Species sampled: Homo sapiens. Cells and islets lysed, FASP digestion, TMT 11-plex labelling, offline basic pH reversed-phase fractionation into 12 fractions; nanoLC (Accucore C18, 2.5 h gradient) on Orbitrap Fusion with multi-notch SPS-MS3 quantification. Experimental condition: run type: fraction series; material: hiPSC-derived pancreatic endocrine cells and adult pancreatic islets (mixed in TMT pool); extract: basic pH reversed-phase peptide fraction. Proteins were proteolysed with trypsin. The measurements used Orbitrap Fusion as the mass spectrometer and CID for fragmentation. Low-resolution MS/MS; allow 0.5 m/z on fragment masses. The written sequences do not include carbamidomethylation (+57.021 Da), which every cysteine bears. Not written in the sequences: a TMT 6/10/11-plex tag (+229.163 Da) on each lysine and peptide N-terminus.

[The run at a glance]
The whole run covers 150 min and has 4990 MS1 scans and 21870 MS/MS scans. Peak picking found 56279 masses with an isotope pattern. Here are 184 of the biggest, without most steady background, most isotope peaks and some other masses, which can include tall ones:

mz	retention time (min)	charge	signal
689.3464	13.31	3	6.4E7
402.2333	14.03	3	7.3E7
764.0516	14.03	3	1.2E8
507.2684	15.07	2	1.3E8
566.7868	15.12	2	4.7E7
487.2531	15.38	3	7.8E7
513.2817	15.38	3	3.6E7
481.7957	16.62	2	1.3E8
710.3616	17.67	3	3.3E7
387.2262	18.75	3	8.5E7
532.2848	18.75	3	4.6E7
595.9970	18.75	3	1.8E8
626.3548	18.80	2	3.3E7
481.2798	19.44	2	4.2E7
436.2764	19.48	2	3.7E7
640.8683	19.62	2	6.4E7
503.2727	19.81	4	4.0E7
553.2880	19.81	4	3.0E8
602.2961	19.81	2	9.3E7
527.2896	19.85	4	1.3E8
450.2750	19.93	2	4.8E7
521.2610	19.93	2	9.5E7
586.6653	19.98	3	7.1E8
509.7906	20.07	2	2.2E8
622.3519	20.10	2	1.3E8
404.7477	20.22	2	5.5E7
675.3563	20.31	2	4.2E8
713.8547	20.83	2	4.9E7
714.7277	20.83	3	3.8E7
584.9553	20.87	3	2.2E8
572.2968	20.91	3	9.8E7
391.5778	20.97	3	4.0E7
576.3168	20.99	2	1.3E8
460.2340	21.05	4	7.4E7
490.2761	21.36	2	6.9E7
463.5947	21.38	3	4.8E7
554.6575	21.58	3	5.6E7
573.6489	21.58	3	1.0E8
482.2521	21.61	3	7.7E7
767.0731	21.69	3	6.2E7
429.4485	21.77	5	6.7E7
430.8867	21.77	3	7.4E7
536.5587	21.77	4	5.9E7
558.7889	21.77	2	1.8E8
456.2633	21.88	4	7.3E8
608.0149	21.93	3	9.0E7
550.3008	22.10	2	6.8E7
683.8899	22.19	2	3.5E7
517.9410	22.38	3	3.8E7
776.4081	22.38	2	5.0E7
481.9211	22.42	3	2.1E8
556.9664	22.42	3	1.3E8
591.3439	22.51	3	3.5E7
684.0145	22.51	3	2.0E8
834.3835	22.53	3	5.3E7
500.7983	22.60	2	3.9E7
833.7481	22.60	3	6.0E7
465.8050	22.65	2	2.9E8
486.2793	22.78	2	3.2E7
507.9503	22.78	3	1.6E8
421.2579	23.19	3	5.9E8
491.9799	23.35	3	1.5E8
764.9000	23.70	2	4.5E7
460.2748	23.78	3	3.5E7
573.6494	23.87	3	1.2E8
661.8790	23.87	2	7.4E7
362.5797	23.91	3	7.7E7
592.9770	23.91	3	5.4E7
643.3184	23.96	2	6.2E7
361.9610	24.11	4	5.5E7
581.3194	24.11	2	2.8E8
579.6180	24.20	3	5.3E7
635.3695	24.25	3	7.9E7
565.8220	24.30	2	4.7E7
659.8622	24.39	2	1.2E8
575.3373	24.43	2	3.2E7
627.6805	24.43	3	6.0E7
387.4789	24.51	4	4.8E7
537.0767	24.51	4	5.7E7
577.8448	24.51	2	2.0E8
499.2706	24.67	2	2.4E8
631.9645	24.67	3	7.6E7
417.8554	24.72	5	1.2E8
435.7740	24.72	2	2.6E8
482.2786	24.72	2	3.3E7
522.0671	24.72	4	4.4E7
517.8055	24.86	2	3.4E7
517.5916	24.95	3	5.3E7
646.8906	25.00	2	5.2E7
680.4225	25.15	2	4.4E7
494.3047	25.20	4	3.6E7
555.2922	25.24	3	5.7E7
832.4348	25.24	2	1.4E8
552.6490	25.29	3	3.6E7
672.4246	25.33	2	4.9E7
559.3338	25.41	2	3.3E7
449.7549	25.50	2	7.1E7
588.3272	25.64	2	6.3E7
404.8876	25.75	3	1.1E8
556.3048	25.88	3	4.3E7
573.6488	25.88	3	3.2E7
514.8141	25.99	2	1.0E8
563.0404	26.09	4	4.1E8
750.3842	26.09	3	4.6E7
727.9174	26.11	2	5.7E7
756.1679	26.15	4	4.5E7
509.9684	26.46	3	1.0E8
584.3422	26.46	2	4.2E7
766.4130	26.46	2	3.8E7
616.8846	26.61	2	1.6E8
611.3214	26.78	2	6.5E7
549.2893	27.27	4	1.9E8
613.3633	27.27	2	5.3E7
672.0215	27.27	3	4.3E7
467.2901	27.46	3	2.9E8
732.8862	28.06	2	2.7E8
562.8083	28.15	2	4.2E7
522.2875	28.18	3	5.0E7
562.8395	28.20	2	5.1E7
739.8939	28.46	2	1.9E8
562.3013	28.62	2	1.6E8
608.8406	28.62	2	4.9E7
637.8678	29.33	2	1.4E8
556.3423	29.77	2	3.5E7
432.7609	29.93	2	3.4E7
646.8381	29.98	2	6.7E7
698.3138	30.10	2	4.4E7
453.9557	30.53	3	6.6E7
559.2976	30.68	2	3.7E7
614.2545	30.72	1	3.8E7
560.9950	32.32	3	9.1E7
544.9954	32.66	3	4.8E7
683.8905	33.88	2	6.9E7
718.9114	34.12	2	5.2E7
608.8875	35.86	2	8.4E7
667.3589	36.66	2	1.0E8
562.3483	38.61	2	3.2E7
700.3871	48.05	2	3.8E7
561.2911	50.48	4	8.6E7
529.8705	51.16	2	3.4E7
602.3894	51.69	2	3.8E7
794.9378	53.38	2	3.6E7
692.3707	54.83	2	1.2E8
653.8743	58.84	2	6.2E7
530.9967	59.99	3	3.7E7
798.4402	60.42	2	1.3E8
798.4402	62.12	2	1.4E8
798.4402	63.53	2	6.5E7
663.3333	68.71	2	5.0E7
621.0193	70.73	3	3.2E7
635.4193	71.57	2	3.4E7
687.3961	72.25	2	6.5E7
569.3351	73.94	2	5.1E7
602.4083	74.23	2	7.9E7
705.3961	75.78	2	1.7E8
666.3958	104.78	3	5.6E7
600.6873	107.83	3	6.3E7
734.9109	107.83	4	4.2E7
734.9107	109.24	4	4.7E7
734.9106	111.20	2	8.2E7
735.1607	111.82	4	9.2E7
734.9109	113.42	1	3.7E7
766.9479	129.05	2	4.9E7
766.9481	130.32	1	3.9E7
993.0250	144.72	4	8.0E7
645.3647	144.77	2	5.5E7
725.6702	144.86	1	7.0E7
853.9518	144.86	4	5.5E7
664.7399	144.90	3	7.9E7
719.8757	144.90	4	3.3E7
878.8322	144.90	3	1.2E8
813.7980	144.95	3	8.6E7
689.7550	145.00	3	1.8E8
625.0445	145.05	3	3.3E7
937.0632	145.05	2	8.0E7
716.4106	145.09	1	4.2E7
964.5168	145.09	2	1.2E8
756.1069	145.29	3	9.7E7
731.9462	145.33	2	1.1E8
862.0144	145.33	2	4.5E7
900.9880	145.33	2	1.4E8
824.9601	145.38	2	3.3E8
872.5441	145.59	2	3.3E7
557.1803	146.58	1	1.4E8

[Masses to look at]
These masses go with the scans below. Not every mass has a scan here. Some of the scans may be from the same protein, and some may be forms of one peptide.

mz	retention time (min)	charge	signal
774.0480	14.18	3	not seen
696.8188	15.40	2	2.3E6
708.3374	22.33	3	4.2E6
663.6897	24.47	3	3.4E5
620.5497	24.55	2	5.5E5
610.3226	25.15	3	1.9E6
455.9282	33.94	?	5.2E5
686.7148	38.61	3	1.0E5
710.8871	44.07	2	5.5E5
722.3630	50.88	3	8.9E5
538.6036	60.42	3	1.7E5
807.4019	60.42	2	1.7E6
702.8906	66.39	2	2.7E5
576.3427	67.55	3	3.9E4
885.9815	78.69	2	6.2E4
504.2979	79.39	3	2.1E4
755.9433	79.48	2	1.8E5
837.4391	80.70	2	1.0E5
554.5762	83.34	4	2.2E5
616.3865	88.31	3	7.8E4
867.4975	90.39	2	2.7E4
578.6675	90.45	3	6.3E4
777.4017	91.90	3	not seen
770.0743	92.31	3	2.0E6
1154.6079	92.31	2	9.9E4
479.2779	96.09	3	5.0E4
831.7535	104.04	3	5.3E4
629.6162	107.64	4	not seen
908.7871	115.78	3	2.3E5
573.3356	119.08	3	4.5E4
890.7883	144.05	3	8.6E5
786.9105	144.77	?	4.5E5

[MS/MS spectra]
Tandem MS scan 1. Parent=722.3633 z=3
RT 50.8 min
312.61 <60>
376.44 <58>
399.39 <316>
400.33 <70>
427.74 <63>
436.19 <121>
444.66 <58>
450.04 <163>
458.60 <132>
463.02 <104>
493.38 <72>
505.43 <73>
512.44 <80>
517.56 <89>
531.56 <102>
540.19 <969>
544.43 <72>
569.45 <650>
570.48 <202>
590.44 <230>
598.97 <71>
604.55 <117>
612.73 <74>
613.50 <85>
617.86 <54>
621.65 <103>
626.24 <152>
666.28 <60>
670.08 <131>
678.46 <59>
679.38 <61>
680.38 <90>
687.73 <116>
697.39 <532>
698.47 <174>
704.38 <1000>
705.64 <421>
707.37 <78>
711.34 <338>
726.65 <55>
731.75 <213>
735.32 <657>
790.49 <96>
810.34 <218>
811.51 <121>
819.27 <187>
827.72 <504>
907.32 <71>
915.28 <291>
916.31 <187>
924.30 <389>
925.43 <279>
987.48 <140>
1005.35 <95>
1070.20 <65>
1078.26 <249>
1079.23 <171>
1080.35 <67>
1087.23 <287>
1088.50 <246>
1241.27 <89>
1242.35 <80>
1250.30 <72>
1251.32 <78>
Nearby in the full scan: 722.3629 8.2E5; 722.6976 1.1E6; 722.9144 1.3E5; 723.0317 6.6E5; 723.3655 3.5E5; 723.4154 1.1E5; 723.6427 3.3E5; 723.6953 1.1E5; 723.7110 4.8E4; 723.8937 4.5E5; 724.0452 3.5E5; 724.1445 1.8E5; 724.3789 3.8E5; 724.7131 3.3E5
Peaks accounted for:
399.39 y3
512.44 y4
569.45 y5
697.39 y6
810.34 y7
924.30 y8
463.02 y8(2+)
544.43 y9(2+)
626.24 y10(2+)
731.75 y12(2+)
590.44 b3
704.38 b4
915.28 b6
621.65 b8(2+)
678.46 b9(2+)
735.32 b10(2+)
827.72 b12(2+)
679.38 y6-18
680.38 y6-17
400.33 y3+i
570.48 y5+i
698.47 y6+i
811.51 y7+i
916.31 b6+i
925.43 y8+i
Interpretation: MTQNPNYYNLQGISHR 0.99
Protein: U5 small nuclear ribonucleoprotein 200 kDa helicase (SNRNP200, O75643)

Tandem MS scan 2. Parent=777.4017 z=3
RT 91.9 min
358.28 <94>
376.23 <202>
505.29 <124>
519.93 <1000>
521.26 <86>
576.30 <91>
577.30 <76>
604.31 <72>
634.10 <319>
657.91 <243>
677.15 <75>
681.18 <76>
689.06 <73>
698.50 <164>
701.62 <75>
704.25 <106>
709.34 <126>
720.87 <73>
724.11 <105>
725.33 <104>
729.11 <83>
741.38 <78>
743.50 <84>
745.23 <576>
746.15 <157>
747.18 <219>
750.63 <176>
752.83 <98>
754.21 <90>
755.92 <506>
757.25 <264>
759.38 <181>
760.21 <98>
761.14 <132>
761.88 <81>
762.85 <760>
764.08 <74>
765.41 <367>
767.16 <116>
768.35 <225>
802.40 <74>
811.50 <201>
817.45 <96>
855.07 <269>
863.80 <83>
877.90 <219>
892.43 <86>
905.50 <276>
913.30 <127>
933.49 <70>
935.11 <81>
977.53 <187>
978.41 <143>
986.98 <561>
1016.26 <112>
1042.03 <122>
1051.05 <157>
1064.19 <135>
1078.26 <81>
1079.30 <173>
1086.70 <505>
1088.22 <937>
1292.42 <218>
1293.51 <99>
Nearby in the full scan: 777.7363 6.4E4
Peaks accounted for:
376.23 y1
505.29 y2
576.30 y3
704.25 y4
817.45 y5
634.10 y9(2+)
698.50 y10(2+)
762.85 y11(2+)
811.50 y12(2+)
855.07 y13(2+)
905.50 y14(2+)
986.98 y15(2+)
521.26 b2
709.34 b4
657.91 b9(2+)
757.25 b11(2+)
877.90 b13(2+)
913.30 b14(2+)
802.40 y12-18(2+)
604.31 b3-18
358.28 b1 or y1-18
Interpretation: QYTSPEEIDAQLQAEK and a sodium ion in place of a proton (+21.982 Da), position not fixed by the fragments 0.90
Protein: 28 kDa heat- and acid-stable phosphoprotein (PDAP1, Q13442)

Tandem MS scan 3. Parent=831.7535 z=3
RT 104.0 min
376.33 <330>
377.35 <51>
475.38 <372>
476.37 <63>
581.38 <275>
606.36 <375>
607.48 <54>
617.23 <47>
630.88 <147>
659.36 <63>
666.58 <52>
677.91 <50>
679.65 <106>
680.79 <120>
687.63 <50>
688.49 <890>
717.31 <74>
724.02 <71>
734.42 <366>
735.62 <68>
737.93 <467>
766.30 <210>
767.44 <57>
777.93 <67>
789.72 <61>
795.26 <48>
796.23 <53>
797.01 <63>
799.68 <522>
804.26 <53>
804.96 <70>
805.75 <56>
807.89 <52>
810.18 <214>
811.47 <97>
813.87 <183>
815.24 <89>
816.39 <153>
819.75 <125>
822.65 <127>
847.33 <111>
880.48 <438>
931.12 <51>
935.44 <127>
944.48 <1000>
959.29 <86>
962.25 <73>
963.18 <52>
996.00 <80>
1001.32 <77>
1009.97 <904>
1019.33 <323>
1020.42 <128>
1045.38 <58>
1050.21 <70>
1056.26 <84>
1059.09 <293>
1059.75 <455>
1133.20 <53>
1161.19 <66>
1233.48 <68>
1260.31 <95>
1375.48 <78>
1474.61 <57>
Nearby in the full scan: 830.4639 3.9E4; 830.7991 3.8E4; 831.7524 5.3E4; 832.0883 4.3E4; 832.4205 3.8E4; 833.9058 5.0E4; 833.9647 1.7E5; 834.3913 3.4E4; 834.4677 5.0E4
Peaks accounted for:
376.33 y1
475.38 y2
606.36 y3
734.42 y4
847.33 y5
1019.33 y7
1233.48 y9
617.23 y9(2+)
959.29 b6
581.38 b8(2+)
1260.31 b9
630.88 b9(2+)
1375.48 b10
688.49 b10(2+)
1474.61 b11
737.93 b11(2+)
766.30 b12(2+)
880.48 b14(2+)
944.48 b15(2+)
1009.97 b16(2+)
1059.75 b17(2+)
717.31 y4-17
935.44 b15-18(2+)
679.65 b10-18(2+) or b10-17(2+)
815.24 b13-18(2+) or b13-17(2+)
816.39 a5 or y13-18(2+)
377.35 y1+i
476.37 y2+i
607.48 y3+i
Interpretation: HSNEFDSDVDVGDLQMVK 0.99
Protein: Pancreatic triacylglycerol lipase (PNLIP, P16233)

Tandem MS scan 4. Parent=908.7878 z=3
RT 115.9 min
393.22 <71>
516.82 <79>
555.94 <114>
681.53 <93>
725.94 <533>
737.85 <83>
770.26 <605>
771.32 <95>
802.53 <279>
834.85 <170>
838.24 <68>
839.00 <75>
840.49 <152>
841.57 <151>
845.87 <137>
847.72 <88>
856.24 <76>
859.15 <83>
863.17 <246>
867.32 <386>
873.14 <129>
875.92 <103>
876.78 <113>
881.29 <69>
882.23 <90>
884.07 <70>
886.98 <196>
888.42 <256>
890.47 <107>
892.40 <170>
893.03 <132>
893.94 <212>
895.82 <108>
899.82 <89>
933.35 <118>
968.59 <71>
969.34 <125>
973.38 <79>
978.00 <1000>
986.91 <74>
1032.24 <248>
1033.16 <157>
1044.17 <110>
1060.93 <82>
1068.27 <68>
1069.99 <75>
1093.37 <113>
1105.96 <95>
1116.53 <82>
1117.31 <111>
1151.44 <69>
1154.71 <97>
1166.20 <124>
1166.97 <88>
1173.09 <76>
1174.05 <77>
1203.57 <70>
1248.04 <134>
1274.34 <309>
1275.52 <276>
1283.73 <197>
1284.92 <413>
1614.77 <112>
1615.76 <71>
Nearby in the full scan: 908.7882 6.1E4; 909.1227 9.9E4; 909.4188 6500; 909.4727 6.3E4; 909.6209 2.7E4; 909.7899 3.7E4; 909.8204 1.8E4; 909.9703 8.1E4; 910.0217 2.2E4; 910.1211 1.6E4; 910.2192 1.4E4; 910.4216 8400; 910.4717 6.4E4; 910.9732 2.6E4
Peaks accounted for:
859.15 y7
973.38 y8
1044.17 y9
1274.34 y11
1614.77 y14
978.00 y17(2+)
1117.31 y19(2+)
393.22 b1
770.26 b4
555.94 b7(2+)
725.94 b10(2+)
1069.99 b17(2+)
1151.44 b18(2+)
867.32 b13-18(2+)
1060.93 b17-18(2+)
876.78 b13(2+) or y15-18(2+)
933.35 b14(2+) or y16-18(2+)
771.32 b4+i
1615.76 y14+i
Interpretation: YVYDALRPQDTEANATTYFTR 0.99
Protein: Phosphatidylinositol 4-phosphate 3-kinase C2 domain-containing subunit beta (PIK3C2B, O00750)

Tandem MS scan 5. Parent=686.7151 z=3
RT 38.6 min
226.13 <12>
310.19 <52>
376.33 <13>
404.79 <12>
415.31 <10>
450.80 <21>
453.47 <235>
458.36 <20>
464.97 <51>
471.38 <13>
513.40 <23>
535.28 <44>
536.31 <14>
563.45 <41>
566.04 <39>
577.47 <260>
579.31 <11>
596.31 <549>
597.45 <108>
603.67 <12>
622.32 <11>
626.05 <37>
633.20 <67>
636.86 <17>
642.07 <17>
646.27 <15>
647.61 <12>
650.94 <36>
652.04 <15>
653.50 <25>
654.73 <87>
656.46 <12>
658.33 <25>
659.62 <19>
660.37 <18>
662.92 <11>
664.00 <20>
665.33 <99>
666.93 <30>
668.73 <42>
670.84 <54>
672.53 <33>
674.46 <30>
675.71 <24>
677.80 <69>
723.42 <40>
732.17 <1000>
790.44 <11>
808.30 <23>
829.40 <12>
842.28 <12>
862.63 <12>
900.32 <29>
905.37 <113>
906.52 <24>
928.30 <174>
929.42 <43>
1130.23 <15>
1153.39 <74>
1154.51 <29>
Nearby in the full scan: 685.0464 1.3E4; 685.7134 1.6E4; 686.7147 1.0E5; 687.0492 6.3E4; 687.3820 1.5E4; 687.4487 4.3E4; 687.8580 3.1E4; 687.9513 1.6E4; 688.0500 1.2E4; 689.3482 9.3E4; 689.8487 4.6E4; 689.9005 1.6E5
Peaks accounted for:
596.31 y5
808.30 y7
905.37 y8
453.47 y8(2+)
928.30 b7
513.40 b8(2+)
1153.39 b9
577.47 b9(2+)
626.05 b10(2+)
674.46 b11(2+)
732.17 b12(2+)
665.33 b11-18(2+)
597.45 y5+i
906.52 y8+i
929.42 b7+i
1154.51 b9+i
Interpretation: RAVESGVPQPPDPPVQR 0.90
Protein: BRCA2 and CDKN1A-interacting protein (BCCIP, Q9P287)

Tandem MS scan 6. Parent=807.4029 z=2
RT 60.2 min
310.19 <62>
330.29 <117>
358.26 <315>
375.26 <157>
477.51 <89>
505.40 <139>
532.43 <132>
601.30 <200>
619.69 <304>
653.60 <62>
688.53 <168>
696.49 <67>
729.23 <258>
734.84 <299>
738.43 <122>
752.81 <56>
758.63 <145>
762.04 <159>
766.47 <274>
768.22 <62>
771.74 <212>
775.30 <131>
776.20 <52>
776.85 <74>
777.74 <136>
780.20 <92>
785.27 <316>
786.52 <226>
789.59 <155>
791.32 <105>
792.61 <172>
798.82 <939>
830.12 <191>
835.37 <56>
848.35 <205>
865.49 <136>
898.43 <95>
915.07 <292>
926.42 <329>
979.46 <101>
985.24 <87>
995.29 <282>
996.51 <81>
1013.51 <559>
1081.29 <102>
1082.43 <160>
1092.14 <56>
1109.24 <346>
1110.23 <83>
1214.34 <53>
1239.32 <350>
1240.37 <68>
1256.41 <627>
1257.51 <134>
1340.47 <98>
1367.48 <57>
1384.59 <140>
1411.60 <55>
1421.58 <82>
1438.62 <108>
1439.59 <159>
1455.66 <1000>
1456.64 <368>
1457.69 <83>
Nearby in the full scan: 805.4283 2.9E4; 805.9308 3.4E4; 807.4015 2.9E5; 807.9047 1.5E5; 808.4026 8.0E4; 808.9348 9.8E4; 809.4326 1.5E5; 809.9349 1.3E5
Peaks accounted for:
375.26 y3
688.53 y6
848.35 y7
1109.24 y9
1256.41 y10
358.26 b1
505.40 b2
766.47 b4
926.42 b5
1013.51 b6
1239.32 b8
1340.47 b9
1439.59 b10
1421.58 b10-18
330.29 a1
738.43 a4
898.43 a5
1411.60 a10
601.30 y5 or b3-18
995.29 y8 or b6-18
798.82 p-18(2+)
1110.23 y9+i
1240.37 b8+i
1257.51 y10+i
Interpretation: QFNFCSPETVR 0.99
Protein: Pancreatic triacylglycerol lipase (PNLIP, P16233)

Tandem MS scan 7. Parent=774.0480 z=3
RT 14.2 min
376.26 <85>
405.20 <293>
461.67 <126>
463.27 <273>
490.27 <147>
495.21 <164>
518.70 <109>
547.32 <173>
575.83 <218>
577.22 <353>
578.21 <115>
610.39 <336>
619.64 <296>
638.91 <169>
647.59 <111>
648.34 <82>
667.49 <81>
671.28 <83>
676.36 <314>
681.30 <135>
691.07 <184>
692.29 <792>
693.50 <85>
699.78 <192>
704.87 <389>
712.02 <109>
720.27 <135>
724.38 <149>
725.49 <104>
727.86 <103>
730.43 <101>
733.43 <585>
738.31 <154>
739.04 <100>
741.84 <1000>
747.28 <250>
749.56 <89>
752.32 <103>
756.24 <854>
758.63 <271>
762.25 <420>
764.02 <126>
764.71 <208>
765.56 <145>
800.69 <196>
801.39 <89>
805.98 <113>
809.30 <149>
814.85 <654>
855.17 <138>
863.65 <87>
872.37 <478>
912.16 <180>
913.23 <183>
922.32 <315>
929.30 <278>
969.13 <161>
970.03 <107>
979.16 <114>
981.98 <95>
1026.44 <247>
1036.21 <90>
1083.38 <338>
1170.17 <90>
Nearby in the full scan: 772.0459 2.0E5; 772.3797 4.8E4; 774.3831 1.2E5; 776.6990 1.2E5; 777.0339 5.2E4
Peaks accounted for:
376.26 y1
463.27 y2
577.22 y3
692.29 y4
1026.44 y8
1083.38 y9
671.28 y13(2+)
699.78 y14(2+)
756.24 y15(2+)
981.98 y19(2+)
495.21 b2
681.30 b4
809.30 b5
405.20 b5(2+)
922.32 b6
461.67 b6(2+)
490.27 b7(2+)
518.70 b8(2+)
547.32 b9(2+)
575.83 b10(2+)
676.36 b13(2+)
704.87 b14(2+)
733.43 b15(2+)
814.85 b16(2+)
872.37 b17(2+)
929.30 b18(2+)
610.39 b11-18(2+)
638.91 b12-18(2+)
724.38 b15-18(2+)
805.98 b16-18(2+)
578.21 y3+i
Interpretation: QHGEQLGGGGSGGGGYN(+0.98)NSK 0.85 / QHGEQLGGGGSGGGGYNN(+0.98)SK 0.15
These differ only in where the modification sits.
Protein: Pumilio homolog 1 (PUM1, Q14671)

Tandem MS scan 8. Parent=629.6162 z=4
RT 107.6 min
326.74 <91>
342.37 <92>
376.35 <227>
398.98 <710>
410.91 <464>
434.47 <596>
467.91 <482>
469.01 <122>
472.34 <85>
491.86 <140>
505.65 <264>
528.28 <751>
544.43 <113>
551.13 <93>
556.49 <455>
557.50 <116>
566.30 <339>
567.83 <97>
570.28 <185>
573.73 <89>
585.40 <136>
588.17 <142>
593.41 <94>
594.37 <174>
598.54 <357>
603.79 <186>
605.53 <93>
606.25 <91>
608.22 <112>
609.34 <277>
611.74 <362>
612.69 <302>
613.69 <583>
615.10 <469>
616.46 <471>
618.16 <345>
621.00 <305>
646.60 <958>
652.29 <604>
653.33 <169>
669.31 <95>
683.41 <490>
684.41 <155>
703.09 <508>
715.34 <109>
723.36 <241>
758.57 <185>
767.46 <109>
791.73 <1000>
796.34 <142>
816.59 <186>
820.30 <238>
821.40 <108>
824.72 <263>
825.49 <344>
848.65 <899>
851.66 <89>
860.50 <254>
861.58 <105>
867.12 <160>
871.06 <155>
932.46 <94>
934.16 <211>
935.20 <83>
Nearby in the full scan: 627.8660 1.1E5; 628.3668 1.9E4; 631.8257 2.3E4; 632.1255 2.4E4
Peaks accounted for:
376.35 y1
652.29 y3
723.36 y4
820.30 y5
410.91 y5(2+)
467.91 y6(2+)
646.60 y7(2+)
703.09 y8(2+)
767.46 y9(2+)
860.50 y11(2+)
611.74 y12(3+)
570.28 b4
683.41 b5
491.86 b8(2+)
556.49 b9(2+)
791.73 b11(2+)
848.65 b12(2+)
932.46 b14(2+)
653.33 y3+i
684.41 b5+i
821.40 y5+i
Interpretation: SGPVILADEIKNPAM(+15.99)EK 0.99
Protein: Arfaptin-1 (ARFIP1, P53367)

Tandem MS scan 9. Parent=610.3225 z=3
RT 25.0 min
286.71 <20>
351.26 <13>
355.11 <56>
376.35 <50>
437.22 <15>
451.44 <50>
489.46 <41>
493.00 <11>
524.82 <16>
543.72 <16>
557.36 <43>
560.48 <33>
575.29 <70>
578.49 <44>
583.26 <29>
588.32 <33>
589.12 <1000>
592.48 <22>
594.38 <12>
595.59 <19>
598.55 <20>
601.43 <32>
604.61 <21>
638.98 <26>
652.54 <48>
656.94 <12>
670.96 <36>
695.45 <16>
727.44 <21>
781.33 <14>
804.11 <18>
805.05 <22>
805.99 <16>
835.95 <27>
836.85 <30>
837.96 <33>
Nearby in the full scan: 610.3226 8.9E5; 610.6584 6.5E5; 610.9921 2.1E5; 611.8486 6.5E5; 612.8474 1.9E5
Peaks accounted for:
376.35 y1
489.46 y2
652.54 y3
286.71 b3(2+)
451.44 b6(2+)
589.12 b8(2+)
670.96 b9(2+)
727.44 b10(2+)
Interpretation: ARDEAEM(+15.99)EYLK 0.99
Protein: Merlin (NF2, P35240)

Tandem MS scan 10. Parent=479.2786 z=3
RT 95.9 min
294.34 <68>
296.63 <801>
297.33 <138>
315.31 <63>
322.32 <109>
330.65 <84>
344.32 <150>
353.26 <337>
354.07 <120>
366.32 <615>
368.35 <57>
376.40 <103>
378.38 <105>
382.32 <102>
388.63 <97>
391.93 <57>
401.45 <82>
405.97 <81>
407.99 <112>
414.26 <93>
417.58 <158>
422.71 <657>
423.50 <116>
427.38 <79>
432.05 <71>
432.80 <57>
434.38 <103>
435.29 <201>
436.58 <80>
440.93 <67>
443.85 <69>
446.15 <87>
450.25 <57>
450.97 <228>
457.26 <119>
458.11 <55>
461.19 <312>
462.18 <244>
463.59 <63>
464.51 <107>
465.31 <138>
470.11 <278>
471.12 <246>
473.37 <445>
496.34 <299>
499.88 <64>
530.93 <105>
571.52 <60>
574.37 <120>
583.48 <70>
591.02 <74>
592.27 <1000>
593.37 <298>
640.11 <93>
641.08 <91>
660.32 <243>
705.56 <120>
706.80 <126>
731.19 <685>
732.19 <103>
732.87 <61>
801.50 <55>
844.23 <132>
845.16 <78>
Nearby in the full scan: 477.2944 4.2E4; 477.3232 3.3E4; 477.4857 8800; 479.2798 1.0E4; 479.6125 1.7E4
Peaks accounted for:
376.40 y1
592.27 y3
296.63 y3(2+)
705.56 y4
353.26 y4(2+)
388.63 y5(2+)
660.32 b4
330.65 b4(2+)
731.19 b5
366.32 b5(2+)
422.71 b6(2+)
530.93 b8(2+)
473.37 p-18(3+)
593.37 y3+i
732.19 b5+i
Interpretation: GLMEAISEK 0.95
Protein: Grainyhead-like protein 2 homolog (GRHL2, Q6ISB3)

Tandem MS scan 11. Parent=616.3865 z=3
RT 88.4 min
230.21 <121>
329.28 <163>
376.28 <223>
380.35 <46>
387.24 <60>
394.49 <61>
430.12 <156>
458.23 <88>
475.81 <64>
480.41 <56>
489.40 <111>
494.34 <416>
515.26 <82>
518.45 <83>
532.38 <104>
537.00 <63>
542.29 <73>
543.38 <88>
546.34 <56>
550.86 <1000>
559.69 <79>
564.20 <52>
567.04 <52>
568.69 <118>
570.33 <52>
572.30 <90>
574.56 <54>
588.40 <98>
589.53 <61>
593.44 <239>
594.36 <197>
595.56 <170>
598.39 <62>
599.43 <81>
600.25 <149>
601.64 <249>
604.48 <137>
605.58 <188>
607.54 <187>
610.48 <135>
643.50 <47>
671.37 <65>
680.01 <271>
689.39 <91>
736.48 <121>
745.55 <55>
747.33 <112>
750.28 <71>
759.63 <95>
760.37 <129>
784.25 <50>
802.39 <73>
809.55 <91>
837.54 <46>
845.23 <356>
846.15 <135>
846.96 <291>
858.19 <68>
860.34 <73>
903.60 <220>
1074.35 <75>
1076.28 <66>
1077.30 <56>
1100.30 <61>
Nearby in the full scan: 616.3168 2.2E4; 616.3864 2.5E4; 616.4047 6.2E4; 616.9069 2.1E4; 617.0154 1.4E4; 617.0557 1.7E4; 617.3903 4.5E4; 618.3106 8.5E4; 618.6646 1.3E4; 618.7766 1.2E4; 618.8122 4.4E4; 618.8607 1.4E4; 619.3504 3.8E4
Peaks accounted for:
376.28 y1
489.40 y2
747.33 y4
860.34 y5
394.49 b3(2+)
430.12 b4(2+)
494.34 b5(2+)
550.86 b6(2+)
680.01 b8(2+)
736.48 b9(2+)
759.63 a3
610.48 p-18(3+)
Interpretation: SKLAEIEEIK 0.98
Protein: Early endosome antigen 1 (EEA1, Q15075)

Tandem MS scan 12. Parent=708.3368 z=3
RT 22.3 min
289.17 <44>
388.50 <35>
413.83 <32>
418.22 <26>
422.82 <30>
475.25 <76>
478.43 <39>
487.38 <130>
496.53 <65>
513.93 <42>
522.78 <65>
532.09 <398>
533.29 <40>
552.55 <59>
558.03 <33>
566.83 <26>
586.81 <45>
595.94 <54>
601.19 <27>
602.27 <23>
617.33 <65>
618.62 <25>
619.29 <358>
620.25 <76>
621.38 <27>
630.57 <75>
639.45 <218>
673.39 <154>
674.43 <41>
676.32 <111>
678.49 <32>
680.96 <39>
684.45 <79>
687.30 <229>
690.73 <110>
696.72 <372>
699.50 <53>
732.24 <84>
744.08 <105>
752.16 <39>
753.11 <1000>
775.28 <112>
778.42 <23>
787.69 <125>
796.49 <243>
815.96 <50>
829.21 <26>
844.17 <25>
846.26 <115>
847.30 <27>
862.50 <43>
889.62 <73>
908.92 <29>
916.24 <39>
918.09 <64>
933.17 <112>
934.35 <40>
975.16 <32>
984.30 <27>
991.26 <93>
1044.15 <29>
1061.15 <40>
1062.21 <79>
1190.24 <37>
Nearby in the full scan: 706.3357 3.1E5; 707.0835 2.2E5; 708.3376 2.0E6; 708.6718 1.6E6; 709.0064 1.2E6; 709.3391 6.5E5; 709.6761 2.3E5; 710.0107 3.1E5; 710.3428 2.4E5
Peaks accounted for:
289.17 y2
418.22 y3
475.25 y4
532.09 y5
619.29 y6
732.24 y7
846.26 y8
933.17 y9
566.83 y11(2+)
617.33 b3
775.28 b5
991.26 b7
639.45 b10(2+)
696.72 b11(2+)
753.11 b12(2+)
796.49 b13(2+)
601.19 y6-18
829.21 y8-17
687.30 b11-18(2+)
787.69 b13-18(2+) or b13-17(2+)
533.29 y5+i
620.25 y6+i
847.30 y8+i
934.35 y9+i
Interpretation: NCLGTSEAQSNLSGGENR 0.99
Protein: Grainyhead-like protein 2 homolog (GRHL2, Q6ISB3)

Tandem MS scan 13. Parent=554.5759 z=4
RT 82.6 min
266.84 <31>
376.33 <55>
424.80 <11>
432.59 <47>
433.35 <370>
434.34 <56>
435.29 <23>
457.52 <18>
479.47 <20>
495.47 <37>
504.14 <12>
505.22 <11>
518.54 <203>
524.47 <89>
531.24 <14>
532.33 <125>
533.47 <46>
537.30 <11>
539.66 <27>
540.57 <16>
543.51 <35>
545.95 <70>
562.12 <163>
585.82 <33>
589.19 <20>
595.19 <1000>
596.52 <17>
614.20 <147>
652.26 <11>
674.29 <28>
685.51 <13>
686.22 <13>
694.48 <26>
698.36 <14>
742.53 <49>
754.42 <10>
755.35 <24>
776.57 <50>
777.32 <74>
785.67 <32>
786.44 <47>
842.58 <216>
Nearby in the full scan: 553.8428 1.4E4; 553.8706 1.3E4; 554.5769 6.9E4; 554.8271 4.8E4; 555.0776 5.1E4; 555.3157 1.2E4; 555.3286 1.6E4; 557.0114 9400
Peaks accounted for:
376.33 y1
433.35 y2
532.33 y3
266.84 y3(2+)
543.51 b7(2+)
742.53 b11(2+)
524.47 b12(3+)
842.58 b13(2+)
562.12 b13(3+)
595.19 b14(3+)
614.20 b15(3+)
518.54 b12-18(3+)
434.34 y2+i
533.47 y3+i
Interpretation: TRRDEPTGEVLSLVGK 0.90
Protein: U5 small nuclear ribonucleoprotein 200 kDa helicase (SNRNP200, O75643)

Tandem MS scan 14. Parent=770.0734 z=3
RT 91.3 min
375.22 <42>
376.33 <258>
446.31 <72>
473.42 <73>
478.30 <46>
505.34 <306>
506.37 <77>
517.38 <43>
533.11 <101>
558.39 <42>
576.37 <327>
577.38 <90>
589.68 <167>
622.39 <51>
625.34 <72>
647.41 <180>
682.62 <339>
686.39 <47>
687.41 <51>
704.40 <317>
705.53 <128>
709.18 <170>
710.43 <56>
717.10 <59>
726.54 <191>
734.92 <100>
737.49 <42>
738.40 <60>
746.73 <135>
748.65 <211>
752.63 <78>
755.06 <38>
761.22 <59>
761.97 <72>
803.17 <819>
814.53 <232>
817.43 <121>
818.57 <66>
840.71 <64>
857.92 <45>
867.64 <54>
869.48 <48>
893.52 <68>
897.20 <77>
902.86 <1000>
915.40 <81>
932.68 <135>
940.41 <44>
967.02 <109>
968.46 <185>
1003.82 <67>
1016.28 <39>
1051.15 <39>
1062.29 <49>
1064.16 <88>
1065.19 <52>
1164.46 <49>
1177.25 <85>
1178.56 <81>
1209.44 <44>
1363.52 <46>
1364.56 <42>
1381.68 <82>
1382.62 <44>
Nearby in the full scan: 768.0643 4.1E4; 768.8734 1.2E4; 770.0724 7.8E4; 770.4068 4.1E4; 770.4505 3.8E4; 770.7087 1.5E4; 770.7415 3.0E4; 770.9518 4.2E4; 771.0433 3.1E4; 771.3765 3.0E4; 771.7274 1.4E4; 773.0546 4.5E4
Relative to scan 2, the neutral mass is about 21.98 Da lighter. Shared peaks include that scan's b4, y1, y2, y3, y4 and y5. Shifted by that mass, divided by the ion's charge: that scan's b11(2+) to 746.73.
Peaks accounted for:
376.33 y1
505.34 y2
576.37 y3
704.40 y4
817.43 y5
473.42 y6(2+)
622.39 b3
709.18 b4
589.68 b8(2+)
1363.52 b10
682.62 b10(2+)
746.73 b11(2+)
803.17 b12(2+)
902.86 b14(2+)
558.39 y3-18
686.39 y4-18
737.49 b11-18(2+)
857.92 b13-18(2+)
893.52 b14-18(2+)
967.02 b15(2+) or y15-18(2+)
506.37 y2+i
577.38 y3+i
705.53 y4+i
818.57 y5+i
1364.56 b10+i
Interpretation: QYTSPEEIDAQLQAEK 0.99
Protein: 28 kDa heat- and acid-stable phosphoprotein (PDAP1, Q13442)

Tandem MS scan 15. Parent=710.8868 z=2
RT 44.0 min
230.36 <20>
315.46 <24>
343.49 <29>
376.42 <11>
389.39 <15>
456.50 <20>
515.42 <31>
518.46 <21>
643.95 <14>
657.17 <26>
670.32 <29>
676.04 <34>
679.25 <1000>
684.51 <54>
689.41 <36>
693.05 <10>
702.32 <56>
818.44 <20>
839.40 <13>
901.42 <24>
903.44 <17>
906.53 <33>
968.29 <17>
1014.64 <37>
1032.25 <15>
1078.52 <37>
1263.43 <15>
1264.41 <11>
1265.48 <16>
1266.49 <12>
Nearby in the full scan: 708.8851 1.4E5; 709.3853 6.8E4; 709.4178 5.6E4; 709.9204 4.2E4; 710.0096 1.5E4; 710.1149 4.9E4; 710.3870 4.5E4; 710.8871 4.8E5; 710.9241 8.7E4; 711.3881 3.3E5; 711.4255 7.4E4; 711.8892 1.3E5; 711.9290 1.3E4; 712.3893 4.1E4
Peaks accounted for:
389.39 y3
518.46 y4
1078.52 y9
343.49 b1
1014.64 b7-18
Interpretation: ILM(+15.99)GNEELTR 0.90
Protein: THO complex subunit 1 (THOC1, Q96FV9)

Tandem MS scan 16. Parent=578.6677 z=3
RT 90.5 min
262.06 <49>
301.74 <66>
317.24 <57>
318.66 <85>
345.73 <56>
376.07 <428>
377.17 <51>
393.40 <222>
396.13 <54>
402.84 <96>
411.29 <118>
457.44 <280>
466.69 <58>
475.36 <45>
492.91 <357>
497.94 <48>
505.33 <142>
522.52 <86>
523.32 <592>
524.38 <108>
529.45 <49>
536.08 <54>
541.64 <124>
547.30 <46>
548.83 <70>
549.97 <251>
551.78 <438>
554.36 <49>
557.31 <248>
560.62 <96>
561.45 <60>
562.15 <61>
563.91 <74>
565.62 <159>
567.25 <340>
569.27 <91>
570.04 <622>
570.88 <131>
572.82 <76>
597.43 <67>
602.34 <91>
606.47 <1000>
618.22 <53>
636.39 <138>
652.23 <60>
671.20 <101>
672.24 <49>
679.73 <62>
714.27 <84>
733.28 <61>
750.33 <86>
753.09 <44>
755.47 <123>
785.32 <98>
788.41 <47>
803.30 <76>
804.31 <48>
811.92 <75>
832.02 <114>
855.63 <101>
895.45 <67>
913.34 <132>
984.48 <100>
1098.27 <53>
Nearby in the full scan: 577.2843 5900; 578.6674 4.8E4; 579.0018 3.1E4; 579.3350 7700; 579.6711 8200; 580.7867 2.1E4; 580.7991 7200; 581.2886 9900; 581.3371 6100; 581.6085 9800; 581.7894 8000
Peaks accounted for:
376.07 y1
523.32 y2
262.06 y2(2+)
636.39 y3
318.66 y3(2+)
750.33 y4
411.29 y5(2+)
475.36 y6(2+)
714.27 b4
785.32 b5
393.40 b5(2+)
913.34 b6
457.44 b6(2+)
984.48 b7
492.91 b7(2+)
549.97 b8(2+)
606.47 b9(2+)
679.73 b10(2+)
505.33 y2-18
618.22 y3-18
733.28 y4-17
567.25 b3-18
895.45 b6-18
597.43 b9-18(2+)
557.31 a3
377.17 y1+i
524.38 y2+i
Interpretation: LLEEAQANIM(+15.99)K 0.99
Protein: Sickle tail protein homolog (KIAA1217, Q5T5P2)

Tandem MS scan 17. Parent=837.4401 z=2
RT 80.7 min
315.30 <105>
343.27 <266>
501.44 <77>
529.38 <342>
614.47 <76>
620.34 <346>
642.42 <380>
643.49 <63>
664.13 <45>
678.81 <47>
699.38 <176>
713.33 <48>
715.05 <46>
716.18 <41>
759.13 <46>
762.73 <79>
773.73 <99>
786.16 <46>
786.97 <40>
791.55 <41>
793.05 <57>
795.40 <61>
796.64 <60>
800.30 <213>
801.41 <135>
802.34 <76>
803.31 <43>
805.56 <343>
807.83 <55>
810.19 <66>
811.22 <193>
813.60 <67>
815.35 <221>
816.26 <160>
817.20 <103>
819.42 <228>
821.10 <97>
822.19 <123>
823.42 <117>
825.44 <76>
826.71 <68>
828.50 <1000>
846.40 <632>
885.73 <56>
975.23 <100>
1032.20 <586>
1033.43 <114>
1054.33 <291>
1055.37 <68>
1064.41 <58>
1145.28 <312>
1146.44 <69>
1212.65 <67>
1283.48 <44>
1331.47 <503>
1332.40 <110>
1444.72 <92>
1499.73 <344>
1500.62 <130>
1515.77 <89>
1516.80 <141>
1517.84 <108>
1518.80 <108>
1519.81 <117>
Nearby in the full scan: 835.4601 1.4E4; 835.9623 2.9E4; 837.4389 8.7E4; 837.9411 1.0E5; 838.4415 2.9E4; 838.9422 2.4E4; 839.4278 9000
Peaks accounted for:
620.34 y6
846.40 y8
1331.47 y12
343.27 b1
529.38 b2
642.42 b3
699.38 b4
1212.65 b9
1499.73 b12
315.30 a1
501.44 a2
614.47 a3
643.49 b3+i
1332.40 y12+i
1500.62 b12+i
Interpretation: LWLGEPEGTATDR 0.99
Protein: Peroxisomal targeting signal 1 receptor (PEX5, P50542)

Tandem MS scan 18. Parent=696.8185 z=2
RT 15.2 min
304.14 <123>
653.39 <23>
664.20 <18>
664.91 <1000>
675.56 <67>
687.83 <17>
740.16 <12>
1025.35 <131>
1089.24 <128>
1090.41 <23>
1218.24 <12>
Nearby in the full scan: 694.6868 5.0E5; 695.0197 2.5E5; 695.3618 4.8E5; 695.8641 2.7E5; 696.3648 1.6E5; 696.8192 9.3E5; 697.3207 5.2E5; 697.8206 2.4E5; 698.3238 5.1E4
Peaks accounted for:
304.14 y2
653.39 y5
740.16 b4
1089.24 b7
1218.24 b8
1090.41 b7+i
Interpretation: M(+15.99)AYEYADER 0.90
Protein: Small ribosomal subunit protein uS14m (MRPS14, O60783)

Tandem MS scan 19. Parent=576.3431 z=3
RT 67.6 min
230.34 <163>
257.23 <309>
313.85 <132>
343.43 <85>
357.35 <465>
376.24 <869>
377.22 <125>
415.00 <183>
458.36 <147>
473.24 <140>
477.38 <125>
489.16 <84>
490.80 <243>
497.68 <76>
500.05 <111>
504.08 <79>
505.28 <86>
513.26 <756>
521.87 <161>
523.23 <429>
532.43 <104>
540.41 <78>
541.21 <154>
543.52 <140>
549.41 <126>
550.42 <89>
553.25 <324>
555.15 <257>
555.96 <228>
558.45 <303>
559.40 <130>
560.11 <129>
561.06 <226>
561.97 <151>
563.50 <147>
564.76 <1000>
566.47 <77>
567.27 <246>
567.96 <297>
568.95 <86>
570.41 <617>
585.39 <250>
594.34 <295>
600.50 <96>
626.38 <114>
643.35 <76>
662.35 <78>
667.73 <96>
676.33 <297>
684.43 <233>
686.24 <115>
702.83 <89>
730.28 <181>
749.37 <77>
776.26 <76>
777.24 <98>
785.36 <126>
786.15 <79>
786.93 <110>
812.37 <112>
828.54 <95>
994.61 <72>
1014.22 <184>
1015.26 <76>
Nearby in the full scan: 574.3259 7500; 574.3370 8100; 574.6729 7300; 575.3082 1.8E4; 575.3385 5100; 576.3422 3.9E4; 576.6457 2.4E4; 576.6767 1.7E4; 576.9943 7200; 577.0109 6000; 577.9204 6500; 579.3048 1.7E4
Peaks accounted for:
376.24 y1
513.26 y2
257.23 y2(2+)
626.38 y3
313.85 y3(2+)
357.35 y4(2+)
828.54 y5
415.00 y5(2+)
458.36 y6(2+)
585.39 b3
684.43 b4
676.33 b10(2+)
570.41 p-18(3+)
377.22 y1+i
Interpretation: LIEVQSN(+0.98)SLHK 0.99
Protein: Endoplasmic reticulum metallopeptidase 1 (ERMP1, Q7Z2K6)

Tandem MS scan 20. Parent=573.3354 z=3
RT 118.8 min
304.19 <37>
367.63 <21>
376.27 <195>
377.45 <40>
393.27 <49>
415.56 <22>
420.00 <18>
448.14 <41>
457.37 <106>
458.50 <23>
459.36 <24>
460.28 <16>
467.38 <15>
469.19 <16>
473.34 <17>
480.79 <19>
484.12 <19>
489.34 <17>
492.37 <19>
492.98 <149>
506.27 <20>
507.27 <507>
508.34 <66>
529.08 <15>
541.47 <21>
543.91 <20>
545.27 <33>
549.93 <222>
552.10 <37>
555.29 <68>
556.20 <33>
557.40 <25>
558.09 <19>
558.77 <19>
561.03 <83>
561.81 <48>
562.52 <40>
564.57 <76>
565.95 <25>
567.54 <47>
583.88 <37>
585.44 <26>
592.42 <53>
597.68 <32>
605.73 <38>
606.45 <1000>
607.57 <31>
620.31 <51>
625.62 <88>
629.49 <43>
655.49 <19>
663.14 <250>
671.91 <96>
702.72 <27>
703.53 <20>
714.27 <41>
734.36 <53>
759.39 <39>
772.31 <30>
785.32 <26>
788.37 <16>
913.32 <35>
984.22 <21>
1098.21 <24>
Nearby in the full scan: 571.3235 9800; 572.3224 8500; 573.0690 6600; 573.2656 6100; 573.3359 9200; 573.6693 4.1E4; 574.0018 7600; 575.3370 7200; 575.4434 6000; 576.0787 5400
Against scan 16, this peptide measures about 16.00 Da lighter. Recurring here: scan 16's b4, b5, b5(2+), b6(2+), b7(2+), b8(2+), b9(2+) and y1. Shifted by that mass, divided by the ion's charge: that scan's b10(2+) to 671.91, y2 to 507.27, y3 to 620.31, y4 to 734.36.
Peaks accounted for:
376.27 y1
507.27 y2
620.31 y3
734.36 y4
367.63 y4(2+)
585.44 b3
714.27 b4
785.32 b5
393.27 b5(2+)
457.37 b6(2+)
492.98 b7(2+)
549.93 b8(2+)
606.45 b9(2+)
671.91 b10(2+)
377.45 y1+i
508.34 y2+i
Interpretation: LLEEAQANIMK 0.99
Protein: Sickle tail protein homolog (KIAA1217, Q5T5P2)

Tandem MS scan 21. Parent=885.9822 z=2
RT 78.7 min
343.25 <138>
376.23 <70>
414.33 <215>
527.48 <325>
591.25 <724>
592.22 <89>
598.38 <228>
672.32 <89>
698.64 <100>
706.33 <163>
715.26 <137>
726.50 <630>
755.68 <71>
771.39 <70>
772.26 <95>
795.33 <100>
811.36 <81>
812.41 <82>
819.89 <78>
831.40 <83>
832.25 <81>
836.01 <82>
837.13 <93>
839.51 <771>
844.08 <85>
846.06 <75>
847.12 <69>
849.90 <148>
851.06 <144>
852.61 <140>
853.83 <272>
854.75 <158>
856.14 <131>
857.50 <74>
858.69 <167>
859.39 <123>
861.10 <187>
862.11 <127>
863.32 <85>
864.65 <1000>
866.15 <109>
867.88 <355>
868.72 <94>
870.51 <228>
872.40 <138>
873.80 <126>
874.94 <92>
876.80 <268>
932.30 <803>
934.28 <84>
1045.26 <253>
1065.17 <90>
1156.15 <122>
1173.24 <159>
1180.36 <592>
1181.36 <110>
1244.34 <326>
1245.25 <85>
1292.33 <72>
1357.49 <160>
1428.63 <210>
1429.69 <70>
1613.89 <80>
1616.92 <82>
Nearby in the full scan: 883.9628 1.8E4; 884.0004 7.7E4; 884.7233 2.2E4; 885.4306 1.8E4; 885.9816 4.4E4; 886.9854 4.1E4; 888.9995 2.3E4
Peaks accounted for:
591.25 y6
706.33 y7
932.30 y9
1045.26 y10
1244.34 y12
1357.49 y13
1428.63 y14
343.25 b1
414.33 b2
527.48 b3
598.38 b4
726.50 b5
839.51 b6
1180.36 b9
811.36 a6
876.80 p-18(2+)
592.22 y6+i
1181.36 b9+i
1245.25 y12+i
1429.69 y14+i
Interpretation: LALAQLPEDGSQGSR 0.99
Protein: Tubulin epsilon and delta complex protein 1 (TEDC1, Q86SX3)

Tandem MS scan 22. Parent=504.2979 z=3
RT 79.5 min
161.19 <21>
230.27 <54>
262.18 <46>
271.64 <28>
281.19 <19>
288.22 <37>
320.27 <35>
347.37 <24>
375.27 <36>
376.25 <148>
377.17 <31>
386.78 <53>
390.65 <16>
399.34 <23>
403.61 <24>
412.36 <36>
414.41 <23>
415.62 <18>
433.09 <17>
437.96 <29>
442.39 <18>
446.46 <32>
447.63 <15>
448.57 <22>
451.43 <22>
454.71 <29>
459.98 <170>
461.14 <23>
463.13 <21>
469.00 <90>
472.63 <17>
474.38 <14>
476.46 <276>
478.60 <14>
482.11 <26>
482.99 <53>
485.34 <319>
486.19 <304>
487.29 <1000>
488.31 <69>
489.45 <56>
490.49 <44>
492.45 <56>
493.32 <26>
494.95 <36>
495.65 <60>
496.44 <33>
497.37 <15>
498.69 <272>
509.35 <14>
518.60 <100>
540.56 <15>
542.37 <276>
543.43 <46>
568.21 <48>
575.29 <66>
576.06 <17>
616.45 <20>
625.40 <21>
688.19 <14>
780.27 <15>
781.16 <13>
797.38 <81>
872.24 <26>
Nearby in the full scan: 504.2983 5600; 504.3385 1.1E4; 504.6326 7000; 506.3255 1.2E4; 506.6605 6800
Peaks accounted for:
262.18 y2
575.29 y5
485.34 y9(2+)
414.41 b2
542.37 b3
412.36 b6(2+)
469.00 b7(2+)
518.60 b8(2+)
625.40 b10(2+)
459.98 b7-18(2+)
476.46 y4 or y9-18(2+)
498.69 p-18(3+)
543.43 b3+i
Interpretation: LAQPPSLVVDSR 0.99
Protein: E3 ubiquitin-protein ligase RNF31 (RNF31, Q96EP0)

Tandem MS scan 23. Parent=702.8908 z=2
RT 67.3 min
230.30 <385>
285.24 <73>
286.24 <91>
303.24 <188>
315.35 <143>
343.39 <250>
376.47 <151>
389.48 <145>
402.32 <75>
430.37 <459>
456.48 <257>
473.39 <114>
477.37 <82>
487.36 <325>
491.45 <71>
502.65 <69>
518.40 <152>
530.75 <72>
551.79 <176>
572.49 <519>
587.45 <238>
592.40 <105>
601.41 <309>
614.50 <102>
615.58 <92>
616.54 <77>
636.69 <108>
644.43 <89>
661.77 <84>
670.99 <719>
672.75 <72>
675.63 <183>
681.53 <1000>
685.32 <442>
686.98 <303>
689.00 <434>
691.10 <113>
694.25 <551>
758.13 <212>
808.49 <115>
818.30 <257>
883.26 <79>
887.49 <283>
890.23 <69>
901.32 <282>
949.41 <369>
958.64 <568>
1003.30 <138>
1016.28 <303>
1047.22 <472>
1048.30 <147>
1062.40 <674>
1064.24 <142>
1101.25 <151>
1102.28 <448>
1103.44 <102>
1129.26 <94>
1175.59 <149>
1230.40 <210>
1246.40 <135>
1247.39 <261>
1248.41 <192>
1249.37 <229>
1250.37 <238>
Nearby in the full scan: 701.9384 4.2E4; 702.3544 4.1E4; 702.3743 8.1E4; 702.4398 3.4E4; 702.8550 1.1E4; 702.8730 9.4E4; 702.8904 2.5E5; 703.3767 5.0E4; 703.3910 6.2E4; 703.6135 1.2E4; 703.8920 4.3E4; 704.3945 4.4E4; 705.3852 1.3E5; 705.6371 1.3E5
Compared with scan 15, the neutral mass is about 15.99 Da lighter. The peaks in common include that scan's b1, y3 and y4. Shifted by that mass: scan 15's y9 to 1062.40.
Peaks accounted for:
389.48 y3
518.40 y4
818.30 y7
949.41 y8
1062.40 y9
343.39 b1
456.48 b2
587.45 b3
644.43 b4
887.49 b6
1016.28 b7
315.35 a1 or y5-18(2+)
694.25 p-18(2+)
Interpretation: ILMGNEELTR 0.99
Protein: THO complex subunit 1 (THOC1, Q96FV9)

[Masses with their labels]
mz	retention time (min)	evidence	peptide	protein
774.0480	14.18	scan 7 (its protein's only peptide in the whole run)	QHGEQLGGGGSGGGGYN(+0.98)NSK (site uncertain)	PUM1 (rests on one peptide)
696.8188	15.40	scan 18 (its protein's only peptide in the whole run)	M(+15.99)AYEYADER	MRPS14 (rests on one peptide)
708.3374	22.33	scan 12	NCLGTSEAQSNLSGGENR	GRHL2
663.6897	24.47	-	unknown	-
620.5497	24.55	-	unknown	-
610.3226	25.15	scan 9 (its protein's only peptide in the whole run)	ARDEAEM(+15.99)EYLK	NF2 (rests on one peptide)
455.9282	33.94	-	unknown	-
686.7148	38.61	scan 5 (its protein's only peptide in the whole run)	RAVESGVPQPPDPPVQR	BCCIP (rests on one peptide)
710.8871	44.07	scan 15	ILM(+15.99)GNEELTR	THOC1
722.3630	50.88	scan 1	MTQNPNYYNLQGISHR	SNRNP200
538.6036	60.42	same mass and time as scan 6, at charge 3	QFNFCSPETVR	PNLIP
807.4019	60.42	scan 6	QFNFCSPETVR	PNLIP
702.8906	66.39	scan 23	ILMGNEELTR	THOC1
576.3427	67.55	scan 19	LIEVQSN(+0.98)SLHK	ERMP1
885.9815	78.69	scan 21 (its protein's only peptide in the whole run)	LALAQLPEDGSQGSR	TEDC1 (rests on one peptide)
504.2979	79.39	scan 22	LAQPPSLVVDSR	RNF31
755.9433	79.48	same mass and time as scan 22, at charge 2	LAQPPSLVVDSR	RNF31
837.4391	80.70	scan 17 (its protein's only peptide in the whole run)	LWLGEPEGTATDR	PEX5 (rests on one peptide)
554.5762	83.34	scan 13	TRRDEPTGEVLSLVGK	SNRNP200
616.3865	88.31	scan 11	SKLAEIEEIK	EEA1
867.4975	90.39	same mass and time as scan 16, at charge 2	LLEEAQANIM(+15.99)K	KIAA1217
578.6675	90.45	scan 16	LLEEAQANIM(+15.99)K	KIAA1217
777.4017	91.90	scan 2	QYTSPEEIDAQLQAEK with a sodium ion in place of a proton (+21.982 Da) (unlocalised)	PDAP1
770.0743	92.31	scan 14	QYTSPEEIDAQLQAEK	PDAP1
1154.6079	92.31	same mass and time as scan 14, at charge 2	QYTSPEEIDAQLQAEK	PDAP1
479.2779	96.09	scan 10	GLMEAISEK	GRHL2
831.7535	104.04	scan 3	HSNEFDSDVDVGDLQMVK	PNLIP
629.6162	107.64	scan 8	SGPVILADEIKNPAM(+15.99)EK	ARFIP1
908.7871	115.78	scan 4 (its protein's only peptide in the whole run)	YVYDALRPQDTEANATTYFTR	PIK3C2B (rests on one peptide)
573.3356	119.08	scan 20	LLEEAQANIMK	KIAA1217
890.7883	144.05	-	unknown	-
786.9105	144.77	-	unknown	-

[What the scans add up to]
- Scans 1 and 13: 2 peptides of U5 small nuclear ribonucleoprotein 200 kDa helicase (SNRNP200, O75643). These scans cover residues 31-46 and 1764-1779 of its 2136 residues.
- Scans 3 and 6: 2 peptides of Pancreatic triacylglycerol lipase (PNLIP, P16233). These scans cover residues 399-416 and 445-455 of its 465 residues.
- Scans 10 and 12: 2 peptides of Grainyhead-like protein 2 homolog (GRHL2, Q6ISB3). These scans cover residues 96-113 and 562-570 of its 625 residues.